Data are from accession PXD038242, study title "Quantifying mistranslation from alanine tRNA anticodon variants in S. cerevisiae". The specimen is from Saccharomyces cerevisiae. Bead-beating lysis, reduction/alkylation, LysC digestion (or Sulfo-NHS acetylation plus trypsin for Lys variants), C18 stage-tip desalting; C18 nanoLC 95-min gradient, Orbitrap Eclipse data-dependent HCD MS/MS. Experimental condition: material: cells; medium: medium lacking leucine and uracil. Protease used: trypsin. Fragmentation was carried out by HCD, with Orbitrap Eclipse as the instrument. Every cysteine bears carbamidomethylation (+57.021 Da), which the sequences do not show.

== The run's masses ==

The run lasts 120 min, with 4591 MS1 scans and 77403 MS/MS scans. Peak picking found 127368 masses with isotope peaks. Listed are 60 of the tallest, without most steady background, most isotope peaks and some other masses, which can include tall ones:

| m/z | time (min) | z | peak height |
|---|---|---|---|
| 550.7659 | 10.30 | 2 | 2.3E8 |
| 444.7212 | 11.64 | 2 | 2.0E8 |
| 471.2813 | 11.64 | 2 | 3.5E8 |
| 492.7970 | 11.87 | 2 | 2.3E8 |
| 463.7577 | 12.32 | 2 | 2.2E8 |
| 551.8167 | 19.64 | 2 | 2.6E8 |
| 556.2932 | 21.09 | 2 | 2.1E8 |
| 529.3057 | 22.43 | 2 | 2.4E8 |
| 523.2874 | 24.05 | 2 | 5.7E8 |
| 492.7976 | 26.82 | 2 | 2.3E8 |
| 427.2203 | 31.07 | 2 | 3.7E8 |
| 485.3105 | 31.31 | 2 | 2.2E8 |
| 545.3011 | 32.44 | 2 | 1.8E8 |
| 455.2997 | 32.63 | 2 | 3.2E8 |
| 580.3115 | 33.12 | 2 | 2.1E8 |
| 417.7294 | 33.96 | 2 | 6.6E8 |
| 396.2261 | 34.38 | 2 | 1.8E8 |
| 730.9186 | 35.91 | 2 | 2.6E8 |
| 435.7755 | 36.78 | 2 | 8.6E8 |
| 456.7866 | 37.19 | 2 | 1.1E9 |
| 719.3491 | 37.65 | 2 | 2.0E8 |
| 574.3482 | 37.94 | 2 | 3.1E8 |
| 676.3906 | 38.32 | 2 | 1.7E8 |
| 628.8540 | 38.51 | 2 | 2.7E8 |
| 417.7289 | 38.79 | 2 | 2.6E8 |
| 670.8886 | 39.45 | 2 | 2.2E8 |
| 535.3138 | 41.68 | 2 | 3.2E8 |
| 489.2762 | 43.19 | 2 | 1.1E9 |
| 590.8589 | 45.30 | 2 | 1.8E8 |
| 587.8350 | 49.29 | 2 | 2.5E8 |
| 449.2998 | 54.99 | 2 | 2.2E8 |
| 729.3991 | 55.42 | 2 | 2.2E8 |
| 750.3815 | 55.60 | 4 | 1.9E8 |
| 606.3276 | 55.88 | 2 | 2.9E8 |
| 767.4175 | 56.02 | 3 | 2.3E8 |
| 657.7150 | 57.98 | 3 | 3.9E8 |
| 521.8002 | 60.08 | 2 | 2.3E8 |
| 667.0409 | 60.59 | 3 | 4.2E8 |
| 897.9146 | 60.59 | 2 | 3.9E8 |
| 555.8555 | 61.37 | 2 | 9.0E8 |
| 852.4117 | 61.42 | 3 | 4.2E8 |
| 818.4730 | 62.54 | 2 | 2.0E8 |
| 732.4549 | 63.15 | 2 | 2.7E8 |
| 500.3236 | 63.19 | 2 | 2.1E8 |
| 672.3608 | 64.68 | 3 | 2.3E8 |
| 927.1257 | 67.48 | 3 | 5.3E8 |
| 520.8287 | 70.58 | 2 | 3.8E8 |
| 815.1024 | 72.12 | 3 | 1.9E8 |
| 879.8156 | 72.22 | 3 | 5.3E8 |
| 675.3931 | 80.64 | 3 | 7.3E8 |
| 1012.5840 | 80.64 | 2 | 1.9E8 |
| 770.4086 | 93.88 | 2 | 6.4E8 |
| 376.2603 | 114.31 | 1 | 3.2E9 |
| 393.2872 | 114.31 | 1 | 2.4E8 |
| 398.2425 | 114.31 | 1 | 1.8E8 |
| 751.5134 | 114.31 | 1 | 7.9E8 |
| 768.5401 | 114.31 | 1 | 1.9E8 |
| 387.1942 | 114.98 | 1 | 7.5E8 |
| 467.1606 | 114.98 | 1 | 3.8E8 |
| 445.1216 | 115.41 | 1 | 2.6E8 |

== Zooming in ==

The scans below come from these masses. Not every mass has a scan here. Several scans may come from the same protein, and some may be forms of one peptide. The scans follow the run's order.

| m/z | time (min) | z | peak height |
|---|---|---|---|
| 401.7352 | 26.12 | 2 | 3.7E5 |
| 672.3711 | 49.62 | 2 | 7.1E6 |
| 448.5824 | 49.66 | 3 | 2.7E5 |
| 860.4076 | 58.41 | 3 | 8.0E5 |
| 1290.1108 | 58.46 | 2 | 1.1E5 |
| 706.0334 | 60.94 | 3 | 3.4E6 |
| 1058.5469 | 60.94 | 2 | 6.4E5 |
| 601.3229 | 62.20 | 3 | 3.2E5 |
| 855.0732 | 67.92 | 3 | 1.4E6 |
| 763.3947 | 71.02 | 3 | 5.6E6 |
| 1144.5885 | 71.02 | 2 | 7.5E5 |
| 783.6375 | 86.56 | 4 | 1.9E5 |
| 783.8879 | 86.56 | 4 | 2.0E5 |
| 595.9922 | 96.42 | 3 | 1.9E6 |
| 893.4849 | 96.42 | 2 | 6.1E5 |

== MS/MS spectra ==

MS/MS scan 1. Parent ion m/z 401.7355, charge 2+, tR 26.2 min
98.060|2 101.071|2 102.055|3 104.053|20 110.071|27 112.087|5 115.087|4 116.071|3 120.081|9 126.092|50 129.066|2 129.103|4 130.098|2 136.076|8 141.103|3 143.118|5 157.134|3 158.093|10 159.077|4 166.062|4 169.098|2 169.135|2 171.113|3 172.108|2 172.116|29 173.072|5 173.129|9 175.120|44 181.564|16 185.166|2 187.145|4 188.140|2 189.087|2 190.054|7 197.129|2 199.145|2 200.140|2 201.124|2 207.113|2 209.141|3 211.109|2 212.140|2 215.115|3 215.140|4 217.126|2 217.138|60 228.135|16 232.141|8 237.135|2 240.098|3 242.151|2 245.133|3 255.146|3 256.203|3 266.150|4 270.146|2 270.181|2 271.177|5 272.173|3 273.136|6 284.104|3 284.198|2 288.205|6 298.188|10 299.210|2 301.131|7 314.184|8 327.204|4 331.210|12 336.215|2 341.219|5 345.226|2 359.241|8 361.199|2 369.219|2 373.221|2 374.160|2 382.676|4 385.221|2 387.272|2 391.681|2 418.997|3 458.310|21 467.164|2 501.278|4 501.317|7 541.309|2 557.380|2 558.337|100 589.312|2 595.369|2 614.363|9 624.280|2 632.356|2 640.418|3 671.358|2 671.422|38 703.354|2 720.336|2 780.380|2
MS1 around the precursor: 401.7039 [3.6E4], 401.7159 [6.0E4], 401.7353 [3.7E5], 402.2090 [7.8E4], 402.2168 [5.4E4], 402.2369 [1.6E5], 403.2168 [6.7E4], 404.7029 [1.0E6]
Ranking:
- MLGK[Acetyl]VGR [0.99]
From: Ribosome biogenesis protein NSA1 (NSA1, P53136)
Identified fragments:
104.053 immonium M
112.087 immonium R-NH3
126.092 immonium K(ac)-NH3
143.118 immonium K(ac)
158.093 y1-NH3
171.113 int LG
175.120 y1
200.140 int GK[Acetyl]-CO
215.115 y2-NH3
217.138 a2
228.135 int GK[Acetyl]
232.141 y2
245.133 b2
270.181 int K[Acetyl]V
314.184 y3-NH3
327.204 int GK[Acetyl]V
331.210 y3
336.215 y6(2+)
341.219 int LGK[Acetyl]
501.317 y4
541.309 y5-NH3
558.337 y5
671.422 y6

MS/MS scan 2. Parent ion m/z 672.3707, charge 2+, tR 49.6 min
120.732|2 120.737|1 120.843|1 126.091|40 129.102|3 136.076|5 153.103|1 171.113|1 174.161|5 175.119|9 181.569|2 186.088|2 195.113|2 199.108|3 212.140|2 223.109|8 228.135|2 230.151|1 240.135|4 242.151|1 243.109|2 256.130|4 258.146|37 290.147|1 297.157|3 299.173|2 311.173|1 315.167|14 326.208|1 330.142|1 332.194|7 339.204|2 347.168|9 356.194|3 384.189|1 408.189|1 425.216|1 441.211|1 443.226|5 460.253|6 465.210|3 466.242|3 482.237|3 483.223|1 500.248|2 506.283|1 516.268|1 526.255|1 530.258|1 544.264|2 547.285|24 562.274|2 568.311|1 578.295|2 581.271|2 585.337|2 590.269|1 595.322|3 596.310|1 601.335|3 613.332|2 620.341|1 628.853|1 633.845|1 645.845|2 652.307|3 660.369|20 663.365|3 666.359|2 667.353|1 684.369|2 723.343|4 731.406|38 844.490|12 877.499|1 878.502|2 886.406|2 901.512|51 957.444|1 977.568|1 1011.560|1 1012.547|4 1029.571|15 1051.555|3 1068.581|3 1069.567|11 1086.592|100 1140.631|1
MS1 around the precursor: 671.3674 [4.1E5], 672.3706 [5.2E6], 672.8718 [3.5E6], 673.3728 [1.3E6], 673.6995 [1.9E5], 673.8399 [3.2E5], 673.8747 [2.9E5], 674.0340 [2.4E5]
Ranking:
- SK[Acetyl]GQGLALSLGDR [0.99]
From: Coatomer subunit beta (SEC26, P41810)
Identified fragments:
126.091 immonium K(ac)-NH3
171.113 int GL
175.119 y1
186.088 int GQ
228.135 int K[Acetyl]G
230.151 a2
240.135 b2-H2O
242.151 int GLA
243.109 int GQG
258.146 b2
290.147 y2
297.157 b3-H2O
299.173 int QGL
315.167 b3
330.142 y3-NH3
347.168 y3
356.194 int K[Acetyl]GQ
425.216 b4-H2O
443.226 b4
460.253 y4
482.237 b5-H2O
483.223 b5-NH3
500.248 b5
506.283 y10-H2O(2+)
530.258 y5-NH3
547.285 y5
585.337 a6
595.322 b6-H2O
596.310 b6-NH3
613.332 b6
620.341 y12-NH3(2+)
628.853 y12(2+)
660.369 y6
663.365 parent-H2O(2+)
666.359 b7-H2O
684.369 b7
731.406 y7
844.490 y8
901.512 y9
1011.560 y10-H2O
1012.547 y10-NH3
1029.571 y10
1068.581 y11-H2O
1069.567 y11-NH3
1086.592 y11

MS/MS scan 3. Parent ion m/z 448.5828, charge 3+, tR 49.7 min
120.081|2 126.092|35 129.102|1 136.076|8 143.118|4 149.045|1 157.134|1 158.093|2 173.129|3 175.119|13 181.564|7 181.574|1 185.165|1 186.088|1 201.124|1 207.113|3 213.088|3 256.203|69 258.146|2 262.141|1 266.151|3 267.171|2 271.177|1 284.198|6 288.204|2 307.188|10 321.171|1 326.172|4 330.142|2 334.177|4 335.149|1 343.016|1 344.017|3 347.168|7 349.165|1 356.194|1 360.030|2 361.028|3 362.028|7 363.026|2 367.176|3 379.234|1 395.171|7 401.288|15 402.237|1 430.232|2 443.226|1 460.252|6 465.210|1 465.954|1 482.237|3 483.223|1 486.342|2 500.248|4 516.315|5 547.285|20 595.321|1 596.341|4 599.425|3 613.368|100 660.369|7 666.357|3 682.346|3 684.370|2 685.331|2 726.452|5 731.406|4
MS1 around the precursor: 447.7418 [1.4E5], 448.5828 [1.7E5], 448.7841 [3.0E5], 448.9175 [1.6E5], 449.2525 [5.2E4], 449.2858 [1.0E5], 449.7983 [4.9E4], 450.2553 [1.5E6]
The same neutral mass as scan 2, in a different charge state and at about the same time. The peaks in common include scan 2's b5, b7, y1, y3, y4, y5, y6 and y7.
Ranking:
- SK[Acetyl]GQGLALSLGDR [0.85]
- [Acetyl]-SKGQGLALSLGDR [0.15]
The doubt is over which residue is modified.
From: Coatomer subunit beta (SEC26, P41810)
Identified fragments (first sequence):
126.092 immonium K(ac)-NH3
143.118 immonium K(ac)
158.093 y1-NH3
175.119 y1
258.146 b2
330.142 y3-NH3
334.177 b7-NH3(2+)
347.168 y3
443.226 b4
460.252 y4
482.237 b5-H2O
483.223 b5-NH3
500.248 b5
547.285 y5
595.321 b6-H2O
660.369 y6
666.357 b7-H2O
684.370 b7
731.406 y7

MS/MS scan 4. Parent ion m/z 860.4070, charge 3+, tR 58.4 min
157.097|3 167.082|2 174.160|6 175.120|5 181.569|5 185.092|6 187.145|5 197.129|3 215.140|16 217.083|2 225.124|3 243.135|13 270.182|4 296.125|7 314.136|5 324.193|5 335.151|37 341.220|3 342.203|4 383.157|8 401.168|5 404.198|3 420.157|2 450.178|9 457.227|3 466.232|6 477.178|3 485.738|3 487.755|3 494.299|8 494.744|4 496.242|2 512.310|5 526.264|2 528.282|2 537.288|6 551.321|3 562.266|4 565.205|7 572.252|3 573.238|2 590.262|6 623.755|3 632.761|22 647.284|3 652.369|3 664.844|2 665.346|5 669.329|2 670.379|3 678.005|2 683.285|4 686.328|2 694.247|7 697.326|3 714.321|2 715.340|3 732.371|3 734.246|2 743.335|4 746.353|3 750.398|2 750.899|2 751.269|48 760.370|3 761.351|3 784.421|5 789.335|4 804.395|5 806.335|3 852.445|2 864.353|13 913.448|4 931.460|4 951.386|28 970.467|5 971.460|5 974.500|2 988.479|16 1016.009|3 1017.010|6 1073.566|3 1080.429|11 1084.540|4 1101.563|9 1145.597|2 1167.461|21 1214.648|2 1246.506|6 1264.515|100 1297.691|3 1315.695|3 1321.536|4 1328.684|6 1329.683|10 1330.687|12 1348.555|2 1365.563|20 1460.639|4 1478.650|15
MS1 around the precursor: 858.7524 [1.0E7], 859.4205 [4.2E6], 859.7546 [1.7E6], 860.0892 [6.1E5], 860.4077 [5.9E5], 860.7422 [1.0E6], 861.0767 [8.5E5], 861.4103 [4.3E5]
Ranking:
- ELVK[Acetyl]GTNM[Oxidation]GILTPSESLGEDDCR [0.99]
From: Coatomer subunit beta (SEC26, P41810)
Identified fragments:
157.097 int PS-CO
167.082 int PS-H2O
175.120 y1
185.092 int PS
215.140 a2
217.083 int SE
225.124 b2-H2O
243.135 b2
270.182 int VK[Acetyl]
296.125 int PSE-H2O
314.136 int PSE
324.193 b3-H2O
335.151 y2
342.203 b3
401.168 int PSES
420.157 int GTNM[Oxidation]
450.178 y3
457.227 b8-H2O(2+)
466.232 b8(2+)
485.738 b9-H2O(2+)
494.299 b4-H2O
494.744 b9(2+)
512.310 b4
551.321 b5-H2O
565.205 y4
623.755 y11-H2O(2+)
632.761 y11(2+)
652.369 b6-H2O
670.379 b6
683.285 y12(2+)
694.247 y5
734.246 y6-NH3
750.398 b14(2+)
750.899 b14(2+) 13C
751.269 y6
784.421 b7
864.353 y7
913.448 b8-H2O
931.460 b8
951.386 y8
970.467 b9-H2O
971.460 b9-NH3
988.479 b9
1073.566 a10
1080.429 y9
1084.540 b10-NH3
1101.563 b10
1167.461 y10
1214.648 b11
1246.506 y11-H2O
1264.515 y11
1297.691 b12-H2O
1315.695 b12
1365.563 y12
1460.639 y13-H2O
1478.650 y13

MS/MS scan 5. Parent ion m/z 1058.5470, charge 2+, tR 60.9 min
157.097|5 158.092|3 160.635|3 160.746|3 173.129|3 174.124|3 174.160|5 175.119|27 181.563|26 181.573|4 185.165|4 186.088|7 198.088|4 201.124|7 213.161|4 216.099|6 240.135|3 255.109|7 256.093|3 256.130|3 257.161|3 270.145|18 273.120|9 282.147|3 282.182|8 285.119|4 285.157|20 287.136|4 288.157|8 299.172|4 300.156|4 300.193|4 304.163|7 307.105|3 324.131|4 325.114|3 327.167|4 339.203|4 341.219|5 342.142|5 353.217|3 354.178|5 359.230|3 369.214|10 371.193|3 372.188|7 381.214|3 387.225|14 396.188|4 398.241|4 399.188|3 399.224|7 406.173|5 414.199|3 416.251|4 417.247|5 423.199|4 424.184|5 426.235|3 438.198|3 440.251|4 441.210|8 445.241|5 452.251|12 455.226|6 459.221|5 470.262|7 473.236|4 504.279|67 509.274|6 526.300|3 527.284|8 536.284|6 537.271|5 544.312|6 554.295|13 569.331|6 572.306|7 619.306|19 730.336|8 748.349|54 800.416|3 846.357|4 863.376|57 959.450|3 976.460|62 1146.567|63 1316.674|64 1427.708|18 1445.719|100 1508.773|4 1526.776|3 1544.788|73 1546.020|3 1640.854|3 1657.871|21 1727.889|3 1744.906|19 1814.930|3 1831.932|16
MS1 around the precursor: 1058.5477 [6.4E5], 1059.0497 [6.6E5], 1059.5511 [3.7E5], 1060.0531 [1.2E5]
Ranking:
- VGQSSLVEK[Acetyl]K[Acetyl]IDEDSLER [0.90]
From: Coatomer subunit beta (SEC26, P41810)
Identified fragments:
157.097 b2
158.092 y1-NH3
173.129 int SL-CO
175.119 y1
185.165 int LV-CO
186.088 int GQ
198.088 int QS-H2O
201.124 int SL
213.161 int LV
216.099 int QS
255.109 int GQS-H2O
257.161 a3
270.145 int SSL-H2O
273.120 int GQS
282.147 int EK[Acetyl]-H2O
282.182 int SLV-H2O
285.157 b3
287.136 y2-NH3
288.157 int SSL
300.156 int EK[Acetyl]
300.193 int SLV
304.163 y2
341.219 int K[Acetyl]K[Acetyl]
354.178 b4-H2O
372.188 b4
381.214 int VEK[Acetyl]-H2O
387.225 int SSLV
399.224 int VEK[Acetyl]
417.247 y3
441.210 b5-H2O
452.251 int EK[Acetyl]K[Acetyl]-H2O
459.221 b5
470.262 int EK[Acetyl]K[Acetyl]
504.279 y4
544.312 a6
554.295 b6-H2O
569.331 int VEK[Acetyl]K[Acetyl]
572.306 b6
619.306 y5
730.336 y6-H2O
748.349 y6
800.416 b8
846.357 y7-NH3
863.376 y7
976.460 y8
1146.567 y9
1316.674 y10
1427.708 y11-H2O
1445.719 y11
1526.776 y12-H2O
1544.788 y12
1640.854 y13-NH3
1657.871 y13
1727.889 y14-NH3
1744.906 y14
1831.932 y15

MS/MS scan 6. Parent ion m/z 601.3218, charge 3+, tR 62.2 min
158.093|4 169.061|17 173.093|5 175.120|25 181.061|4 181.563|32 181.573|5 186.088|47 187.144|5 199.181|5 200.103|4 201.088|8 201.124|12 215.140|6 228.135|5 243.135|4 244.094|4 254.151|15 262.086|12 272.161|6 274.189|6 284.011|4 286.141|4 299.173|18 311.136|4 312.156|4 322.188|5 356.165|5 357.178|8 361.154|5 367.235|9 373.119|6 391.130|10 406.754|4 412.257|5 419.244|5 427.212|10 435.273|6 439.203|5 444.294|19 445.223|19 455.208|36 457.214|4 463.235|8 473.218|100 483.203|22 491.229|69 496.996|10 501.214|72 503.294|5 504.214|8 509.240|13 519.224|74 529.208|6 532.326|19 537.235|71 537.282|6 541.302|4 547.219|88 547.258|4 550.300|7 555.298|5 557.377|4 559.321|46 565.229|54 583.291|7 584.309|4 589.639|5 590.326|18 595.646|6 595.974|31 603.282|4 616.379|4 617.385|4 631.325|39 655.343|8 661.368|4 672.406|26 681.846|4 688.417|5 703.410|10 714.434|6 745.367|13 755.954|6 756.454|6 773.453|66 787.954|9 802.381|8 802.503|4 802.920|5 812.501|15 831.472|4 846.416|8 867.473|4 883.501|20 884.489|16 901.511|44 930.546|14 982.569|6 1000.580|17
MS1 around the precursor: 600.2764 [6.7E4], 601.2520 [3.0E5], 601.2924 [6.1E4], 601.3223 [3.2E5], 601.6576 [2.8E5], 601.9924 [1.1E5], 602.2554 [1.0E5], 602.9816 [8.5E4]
Ranking:
- ANILENM[Oxidation]VQTLDK[Acetyl]VR [0.99]
From: Coatomer subunit beta (SEC26, P41810)
Identified fragments:
158.093 a2
169.061 b2-NH3
175.120 y1
186.088 b2
274.189 y2
299.173 b3
357.178 int LEN
361.154 int NM[Oxidation]V
373.119 int ENM[Oxidation]-H2O
391.130 int ENM[Oxidation]
412.257 b4
444.294 y3
504.214 int LENM[Oxidation]
541.302 b5
559.321 y4
595.646 parent-NH3(3+)
655.343 b6
672.406 y5
773.453 y6
802.381 b7
883.501 y7-H2O
884.489 y7-NH3
901.511 y7
982.569 y8-H2O
1000.580 y8
Apparently also in the isolation window: GIEHIFSNENEPLFR, 3+, precursor 601.30. Ions: y2 322.188, y3 435.273, y4 532.326, b5 550.300, y5 661.368

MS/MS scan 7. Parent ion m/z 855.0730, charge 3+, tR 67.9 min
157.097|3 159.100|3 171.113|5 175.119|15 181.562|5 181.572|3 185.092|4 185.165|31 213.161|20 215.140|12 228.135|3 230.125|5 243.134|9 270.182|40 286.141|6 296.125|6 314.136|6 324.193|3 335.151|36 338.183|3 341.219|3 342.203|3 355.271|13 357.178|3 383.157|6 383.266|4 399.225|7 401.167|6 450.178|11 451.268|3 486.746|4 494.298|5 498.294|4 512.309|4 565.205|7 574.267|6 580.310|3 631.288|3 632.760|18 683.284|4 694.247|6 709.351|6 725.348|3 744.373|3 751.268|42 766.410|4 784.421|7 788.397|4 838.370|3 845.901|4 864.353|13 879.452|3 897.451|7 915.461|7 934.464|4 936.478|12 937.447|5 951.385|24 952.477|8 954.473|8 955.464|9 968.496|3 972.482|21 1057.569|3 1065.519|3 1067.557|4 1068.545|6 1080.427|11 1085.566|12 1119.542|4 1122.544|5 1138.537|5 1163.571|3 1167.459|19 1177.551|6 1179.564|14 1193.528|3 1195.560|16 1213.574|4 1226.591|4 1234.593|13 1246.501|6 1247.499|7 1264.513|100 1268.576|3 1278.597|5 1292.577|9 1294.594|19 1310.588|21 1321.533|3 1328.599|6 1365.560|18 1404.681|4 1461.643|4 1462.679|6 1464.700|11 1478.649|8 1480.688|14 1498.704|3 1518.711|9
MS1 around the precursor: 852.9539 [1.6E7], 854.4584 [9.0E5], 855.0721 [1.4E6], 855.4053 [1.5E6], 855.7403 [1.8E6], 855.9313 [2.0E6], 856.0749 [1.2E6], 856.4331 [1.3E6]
Against scan 4, this peptide measures about 16.00 Da lighter. The peaks in common include scan 4's y8, y9, y10, y11, y11(2+), y12, y12(2+) and y13. Shifted by that mass, divided by the ion's charge: that scan's b8 to 915.461, b9 to 972.482, b9(2+) to 486.746, b10 to 1085.566.
Ranking:
- ELVK[Acetyl]GTNMGILTPSESLGEDDCR [0.99]
From: Coatomer subunit beta (SEC26, P41810)
Identified fragments:
157.097 int PS-CO
171.113 int GI
175.119 y1
185.092 int PS
185.165 int LV-CO
213.161 int LV
215.140 a2
228.135 int K[Acetyl]G
243.134 b2
270.182 int VK[Acetyl]
286.141 int TPS
296.125 int PSE-H2O
314.136 int PSE
324.193 b3-H2O
335.151 y2
342.203 b3
383.266 int LVK[Acetyl]
399.225 int LTPS
401.167 int PSES
450.178 y3
486.746 b9(2+)
494.298 b4-H2O
512.309 b4
565.205 y4
632.760 y11(2+)
683.284 y12(2+)
694.247 y5
751.268 y6
766.410 b7-H2O
784.421 b7
864.353 y7
897.451 b8-H2O
915.461 b8
951.385 y8
954.473 b9-H2O
955.464 b9-NH3
972.482 b9
1057.569 a10
1067.557 b10-H2O
1068.545 b10-NH3
1080.427 y9
1085.566 b10
1167.459 y10
1246.501 y11-H2O
1247.499 y11-H2O 13C
1264.513 y11
1365.560 y12
1478.649 y13

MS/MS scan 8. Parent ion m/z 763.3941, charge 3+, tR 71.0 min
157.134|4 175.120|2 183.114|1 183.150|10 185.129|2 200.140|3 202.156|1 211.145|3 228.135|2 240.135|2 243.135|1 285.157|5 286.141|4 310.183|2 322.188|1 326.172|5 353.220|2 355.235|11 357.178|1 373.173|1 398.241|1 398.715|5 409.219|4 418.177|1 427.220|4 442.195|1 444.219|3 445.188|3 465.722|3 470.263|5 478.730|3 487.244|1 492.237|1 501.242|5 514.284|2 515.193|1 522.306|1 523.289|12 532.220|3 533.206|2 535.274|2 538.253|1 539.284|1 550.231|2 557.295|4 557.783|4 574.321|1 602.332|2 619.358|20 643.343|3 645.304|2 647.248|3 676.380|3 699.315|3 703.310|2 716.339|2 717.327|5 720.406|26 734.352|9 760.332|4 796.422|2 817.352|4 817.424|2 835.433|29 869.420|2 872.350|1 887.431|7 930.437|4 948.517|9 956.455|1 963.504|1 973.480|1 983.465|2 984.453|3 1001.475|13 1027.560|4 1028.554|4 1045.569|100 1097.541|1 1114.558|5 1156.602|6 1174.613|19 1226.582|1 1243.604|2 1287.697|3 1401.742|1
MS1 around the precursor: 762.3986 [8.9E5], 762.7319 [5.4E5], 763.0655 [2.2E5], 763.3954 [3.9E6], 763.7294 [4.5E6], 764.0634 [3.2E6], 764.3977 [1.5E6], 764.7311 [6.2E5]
Ranking:
- ALK[Acetyl]DSCK[Acetyl]NIEPIDTPISFR [0.85]
From: Coatomer subunit beta (SEC26, P41810)
Identified fragments:
157.134 a2
175.120 y1
183.150 int PI-CO
185.129 b2
200.140 int NI-CO
211.145 int PI
228.135 int NI
243.135 int IE
285.157 int K[Acetyl]N
286.141 int K[Acetyl]D
310.183 y5(2+)
322.188 y2
326.172 int PID
355.235 b3
357.178 int NIE
373.173 int K[Acetyl]DS
398.241 int K[Acetyl]NI
409.219 y3
418.177 int SCK[Acetyl]
427.220 int PIDT
444.219 b7(2+)
445.188 int CK[Acetyl]N
470.263 b4
492.237 b8-H2O(2+)
501.242 b8(2+)
514.284 y9-H2O(2+)
522.306 y4
523.289 y9(2+)
532.220 int SCK[Acetyl]N
533.206 int K[Acetyl]DSC
539.284 b5-H2O
557.295 b5
557.783 b9(2+)
602.332 y5-NH3
619.358 y5
699.315 b6-H2O
717.327 b6
720.406 y6
817.424 y7-H2O
835.433 y7
869.420 b7-H2O
887.431 b7
948.517 y8
973.480 a8
983.465 b8-H2O
984.453 b8-NH3
1001.475 b8
1027.560 y9-H2O
1028.554 y9-H2O 13C
1045.569 y9
1097.541 b9-NH3
1114.558 b9
1156.602 y10-H2O
1174.613 y10
1226.582 b10-NH3
1243.604 b10
1287.697 y11
1401.742 y12

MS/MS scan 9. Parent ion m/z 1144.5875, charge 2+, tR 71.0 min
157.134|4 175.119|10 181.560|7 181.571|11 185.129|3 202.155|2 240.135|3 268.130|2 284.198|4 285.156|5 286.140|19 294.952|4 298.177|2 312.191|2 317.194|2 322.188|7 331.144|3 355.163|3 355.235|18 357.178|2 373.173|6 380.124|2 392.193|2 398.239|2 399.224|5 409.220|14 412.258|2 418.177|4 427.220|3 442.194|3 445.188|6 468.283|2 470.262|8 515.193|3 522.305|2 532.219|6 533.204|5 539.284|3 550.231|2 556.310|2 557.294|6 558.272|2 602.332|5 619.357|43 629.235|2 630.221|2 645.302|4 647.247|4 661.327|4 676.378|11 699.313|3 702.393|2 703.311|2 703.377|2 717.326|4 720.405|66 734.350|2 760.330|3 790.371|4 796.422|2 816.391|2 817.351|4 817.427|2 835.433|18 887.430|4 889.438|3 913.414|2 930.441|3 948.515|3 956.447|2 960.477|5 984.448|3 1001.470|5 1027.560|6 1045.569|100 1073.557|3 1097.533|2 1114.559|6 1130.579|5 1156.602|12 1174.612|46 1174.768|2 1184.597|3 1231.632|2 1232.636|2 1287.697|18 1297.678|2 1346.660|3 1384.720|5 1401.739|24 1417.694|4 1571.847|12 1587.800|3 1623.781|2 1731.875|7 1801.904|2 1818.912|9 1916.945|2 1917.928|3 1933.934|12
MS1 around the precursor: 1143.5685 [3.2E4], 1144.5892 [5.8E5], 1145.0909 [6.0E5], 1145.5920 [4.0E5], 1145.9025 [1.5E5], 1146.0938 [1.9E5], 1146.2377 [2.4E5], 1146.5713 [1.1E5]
Same neutral mass as scan 8, at another charge and at about the same time. Recurring here: that scan's y5, y6, y7, y8, y9, y10, y11 and y12.
Ranking:
- ALK[Acetyl]DSCK[Acetyl]NIEPIDTPISFR [0.90]
From: Coatomer subunit beta (SEC26, P41810)
Identified fragments:
157.134 a2
175.119 y1
185.129 b2
284.198 int LK[Acetyl]
285.156 int K[Acetyl]N
286.140 int K[Acetyl]D
298.177 int PIS
312.191 int TPI
322.188 y2
331.144 int CK[Acetyl]
355.163 int K[Acetyl]DS-H2O
355.235 b3
357.178 int NIE
373.173 int K[Acetyl]DS
392.193 y3-NH3
398.239 int K[Acetyl]NI
399.224 int LK[Acetyl]D
409.220 y3
418.177 int SCK[Acetyl]
427.220 int PIDT
445.188 int CK[Acetyl]N
470.262 b4
522.305 y4
532.219 int SCK[Acetyl]N
533.204 int K[Acetyl]DSC
539.284 b5-H2O
557.294 b5
558.272 int CK[Acetyl]NI
602.332 y5-NH3
619.357 y5
699.313 b6-H2O
702.393 y6-H2O
703.377 y6-NH3
717.326 b6
720.405 y6
817.427 y7-H2O
835.433 y7
887.430 b7
948.515 y8
984.448 b8-NH3
1001.470 b8
1027.560 y9-H2O
1045.569 y9
1097.533 b9-NH3
1114.559 b9
1156.602 y10-H2O
1174.612 y10
1287.697 y11
1384.720 y12-NH3
1401.739 y12
1571.847 y13
1731.875 y14
1818.912 y15
1933.934 y16

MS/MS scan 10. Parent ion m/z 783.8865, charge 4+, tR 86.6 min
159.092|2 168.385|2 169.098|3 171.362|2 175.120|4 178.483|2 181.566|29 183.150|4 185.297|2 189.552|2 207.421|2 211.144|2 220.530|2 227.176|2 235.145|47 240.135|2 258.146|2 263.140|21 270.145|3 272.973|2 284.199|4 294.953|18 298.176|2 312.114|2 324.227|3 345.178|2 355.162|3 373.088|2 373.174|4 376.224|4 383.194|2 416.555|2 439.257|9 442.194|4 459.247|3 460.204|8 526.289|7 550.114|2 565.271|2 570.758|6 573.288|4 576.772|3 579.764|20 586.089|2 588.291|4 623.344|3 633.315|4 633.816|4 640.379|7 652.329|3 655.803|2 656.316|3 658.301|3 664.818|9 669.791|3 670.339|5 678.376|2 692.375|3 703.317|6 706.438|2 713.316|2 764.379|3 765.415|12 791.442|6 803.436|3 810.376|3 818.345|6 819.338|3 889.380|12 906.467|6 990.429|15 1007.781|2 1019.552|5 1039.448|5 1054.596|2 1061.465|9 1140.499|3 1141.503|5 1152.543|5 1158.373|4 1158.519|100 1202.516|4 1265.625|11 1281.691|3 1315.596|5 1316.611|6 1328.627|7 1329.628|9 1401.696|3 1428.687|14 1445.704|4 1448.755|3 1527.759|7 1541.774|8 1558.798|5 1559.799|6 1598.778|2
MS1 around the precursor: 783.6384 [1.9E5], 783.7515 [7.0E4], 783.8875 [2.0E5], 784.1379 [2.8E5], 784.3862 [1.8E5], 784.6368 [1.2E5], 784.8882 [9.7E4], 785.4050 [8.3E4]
Ranking:
- YVILNDVHVDIMDYIK[Acetyl]PATADDEHFR with an M+1 precursor [0.99]
From: Coatomer subunit beta (SEC26, P41810)
Identified fragments:
169.098 int PA
175.120 y1
227.176 int IL
235.145 a2
263.140 b2
270.145 int PAT
284.199 int IK[Acetyl]
376.224 b3
459.247 y3
570.758 y10-H2O(2+)
579.764 y10(2+)
588.291 y4
664.818 y11(2+)
703.317 y5
764.379 b13(2+)
818.345 y6
889.380 y7
990.429 y8
1061.465 y9
1140.499 y10-H2O
1141.503 y10-NH3
1158.519 y10
1281.691 b11
1328.627 y11
1329.628 y11 13C
1527.759 b13

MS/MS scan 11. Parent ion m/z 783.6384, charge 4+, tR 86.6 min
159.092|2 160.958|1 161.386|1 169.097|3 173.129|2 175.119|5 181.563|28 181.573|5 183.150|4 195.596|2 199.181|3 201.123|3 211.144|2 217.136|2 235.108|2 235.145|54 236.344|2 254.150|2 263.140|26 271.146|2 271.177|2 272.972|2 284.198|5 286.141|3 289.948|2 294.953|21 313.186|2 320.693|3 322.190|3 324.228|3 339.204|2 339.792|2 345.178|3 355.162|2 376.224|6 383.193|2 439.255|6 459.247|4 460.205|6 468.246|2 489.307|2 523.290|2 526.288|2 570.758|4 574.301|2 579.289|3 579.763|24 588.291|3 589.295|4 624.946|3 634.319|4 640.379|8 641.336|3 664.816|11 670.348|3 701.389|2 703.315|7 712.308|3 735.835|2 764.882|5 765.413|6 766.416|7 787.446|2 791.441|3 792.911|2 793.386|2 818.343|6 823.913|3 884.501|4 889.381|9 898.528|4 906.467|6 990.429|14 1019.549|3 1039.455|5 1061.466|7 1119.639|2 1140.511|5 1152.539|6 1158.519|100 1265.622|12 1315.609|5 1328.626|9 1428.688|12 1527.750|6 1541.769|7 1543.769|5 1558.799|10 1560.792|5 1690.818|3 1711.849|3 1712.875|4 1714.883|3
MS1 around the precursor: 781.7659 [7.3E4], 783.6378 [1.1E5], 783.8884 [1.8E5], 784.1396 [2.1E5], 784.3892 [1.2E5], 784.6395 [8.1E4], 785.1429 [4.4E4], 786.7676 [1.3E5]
Ranking:
- YVILNDVHVDIMDYIK[Acetyl]PATADDEHFR [0.99]
From: Coatomer subunit beta (SEC26, P41810)
Identified fragments:
169.097 int PA
175.119 y1
235.108 y5(3+)
235.145 a2
263.140 b2
284.198 int IK[Acetyl]
322.190 y2
339.204 int K[Acetyl]PA
376.224 b3
459.247 y3
489.307 b4
570.758 y10-H2O(2+)
579.763 y10(2+)
588.291 y4
664.816 y11(2+)
703.315 y5
818.343 y6
889.381 y7
990.429 y8
1061.466 y9
1140.511 y10-H2O
1158.519 y10
1328.626 y11
1527.750 b13
1690.818 b14

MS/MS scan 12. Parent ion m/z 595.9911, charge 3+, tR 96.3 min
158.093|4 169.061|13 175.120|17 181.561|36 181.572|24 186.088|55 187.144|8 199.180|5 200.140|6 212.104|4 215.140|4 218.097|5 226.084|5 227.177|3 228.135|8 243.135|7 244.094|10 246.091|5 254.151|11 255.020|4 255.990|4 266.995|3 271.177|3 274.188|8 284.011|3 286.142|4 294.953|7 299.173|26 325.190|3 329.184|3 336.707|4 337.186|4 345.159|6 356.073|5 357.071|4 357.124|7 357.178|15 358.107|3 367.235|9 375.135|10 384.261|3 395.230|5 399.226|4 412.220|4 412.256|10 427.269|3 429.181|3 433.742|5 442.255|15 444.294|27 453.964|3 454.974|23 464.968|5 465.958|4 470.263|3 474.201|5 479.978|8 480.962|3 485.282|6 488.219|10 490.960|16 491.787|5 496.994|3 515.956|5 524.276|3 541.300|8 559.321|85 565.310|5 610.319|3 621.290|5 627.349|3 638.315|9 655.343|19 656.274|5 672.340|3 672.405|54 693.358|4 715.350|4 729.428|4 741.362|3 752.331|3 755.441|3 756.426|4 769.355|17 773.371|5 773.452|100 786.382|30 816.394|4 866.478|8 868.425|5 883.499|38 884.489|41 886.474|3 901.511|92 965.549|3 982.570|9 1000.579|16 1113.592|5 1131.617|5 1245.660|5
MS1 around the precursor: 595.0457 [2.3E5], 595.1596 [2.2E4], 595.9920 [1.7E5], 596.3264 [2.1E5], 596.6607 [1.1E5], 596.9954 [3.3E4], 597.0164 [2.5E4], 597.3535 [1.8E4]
Against scan 6, this peptide measures about 15.99 Da lighter. Shared peaks include scan 6's y1, y2, y3, y4, y5, y6, y7 and y8. Shifted by that mass: scan 6's b7 to 786.382.
Ranking:
- ANILENMVQTLDK[Acetyl]VR [0.99]
From: Coatomer subunit beta (SEC26, P41810)
Identified fragments:
158.093 a2
169.061 b2-NH3
175.120 y1
186.088 b2
187.144 int TL-CO
199.180 int IL-CO
200.140 int NI-CO
215.140 int TL
218.097 int NM-CO
226.084 int EN-H2O
227.177 int IL
228.135 int NI
243.135 int LE
244.094 int EN
246.091 int NM
271.177 a3
274.188 y2
286.142 int DK[Acetyl]
299.173 b3
329.184 int VQT
336.707 y5(2+)
345.159 int NMV
357.124 int ENM-H2O
357.178 int LEN
375.135 int ENM
384.261 a4
395.230 b4-NH3
399.226 int LDK[Acetyl]
412.256 b4
427.269 y3-NH3
442.255 y7-H2O(2+)
444.294 y3
470.263 int NILE
474.201 int ENMV
488.219 int LENM
491.787 y8-H2O(2+)
524.276 b5-NH3
541.300 b5
559.321 y4
627.349 a6
638.315 b6-NH3
655.343 b6
672.405 y5
755.441 y6-H2O
756.426 y6-NH3
769.355 b7-NH3
773.452 y6
786.382 b7
868.425 b8-NH3
883.499 y7-H2O
884.489 y7-NH3
901.511 y7
982.570 y8-H2O
1000.579 y8
1131.617 y9
1245.660 y10

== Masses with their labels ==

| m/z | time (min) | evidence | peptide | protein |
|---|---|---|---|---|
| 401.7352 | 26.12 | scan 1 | MLGK[Acetyl]VGR | NSA1 |
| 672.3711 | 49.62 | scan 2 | SK[Acetyl]GQGLALSLGDR | SEC26 |
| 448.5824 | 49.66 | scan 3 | SK[Acetyl]GQGLALSLGDR (site uncertain) | SEC26 |
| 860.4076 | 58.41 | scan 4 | ELVK[Acetyl]GTNM[Oxidation]GILTPSESLGEDDCR | SEC26 |
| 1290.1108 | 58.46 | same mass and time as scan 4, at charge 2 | ELVK[Acetyl]GTNM[Oxidation]GILTPSESLGEDDCR | SEC26 |
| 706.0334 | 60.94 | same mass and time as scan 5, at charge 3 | VGQSSLVEK[Acetyl]K[Acetyl]IDEDSLER | SEC26 |
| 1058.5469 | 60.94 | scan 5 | VGQSSLVEK[Acetyl]K[Acetyl]IDEDSLER | SEC26 |
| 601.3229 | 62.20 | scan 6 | ANILENM[Oxidation]VQTLDK[Acetyl]VR | SEC26 |
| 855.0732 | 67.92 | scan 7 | ELVK[Acetyl]GTNMGILTPSESLGEDDCR | SEC26 |
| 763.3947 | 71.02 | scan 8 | ALK[Acetyl]DSCK[Acetyl]NIEPIDTPISFR | SEC26 |
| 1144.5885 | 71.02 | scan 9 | ALK[Acetyl]DSCK[Acetyl]NIEPIDTPISFR | SEC26 |
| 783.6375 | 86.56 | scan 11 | YVILNDVHVDIMDYIK[Acetyl]PATADDEHFR | SEC26 |
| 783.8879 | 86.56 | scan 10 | YVILNDVHVDIMDYIK[Acetyl]PATADDEHFR with an M+1 precursor | SEC26 |
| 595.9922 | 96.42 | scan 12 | ANILENMVQTLDK[Acetyl]VR | SEC26 |
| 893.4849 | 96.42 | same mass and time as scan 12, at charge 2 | ANILENMVQTLDK[Acetyl]VR | SEC26 |

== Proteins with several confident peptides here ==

- Scans 2, 3, 4, 5, 6, 7, 8, 9, 10, 11 and 12: 6 peptides of Coatomer subunit beta (SEC26, P41810). These scans cover residues 437-451, 605-622, 673-691, 832-857, 884-906 and 945-957 of its 973 residues.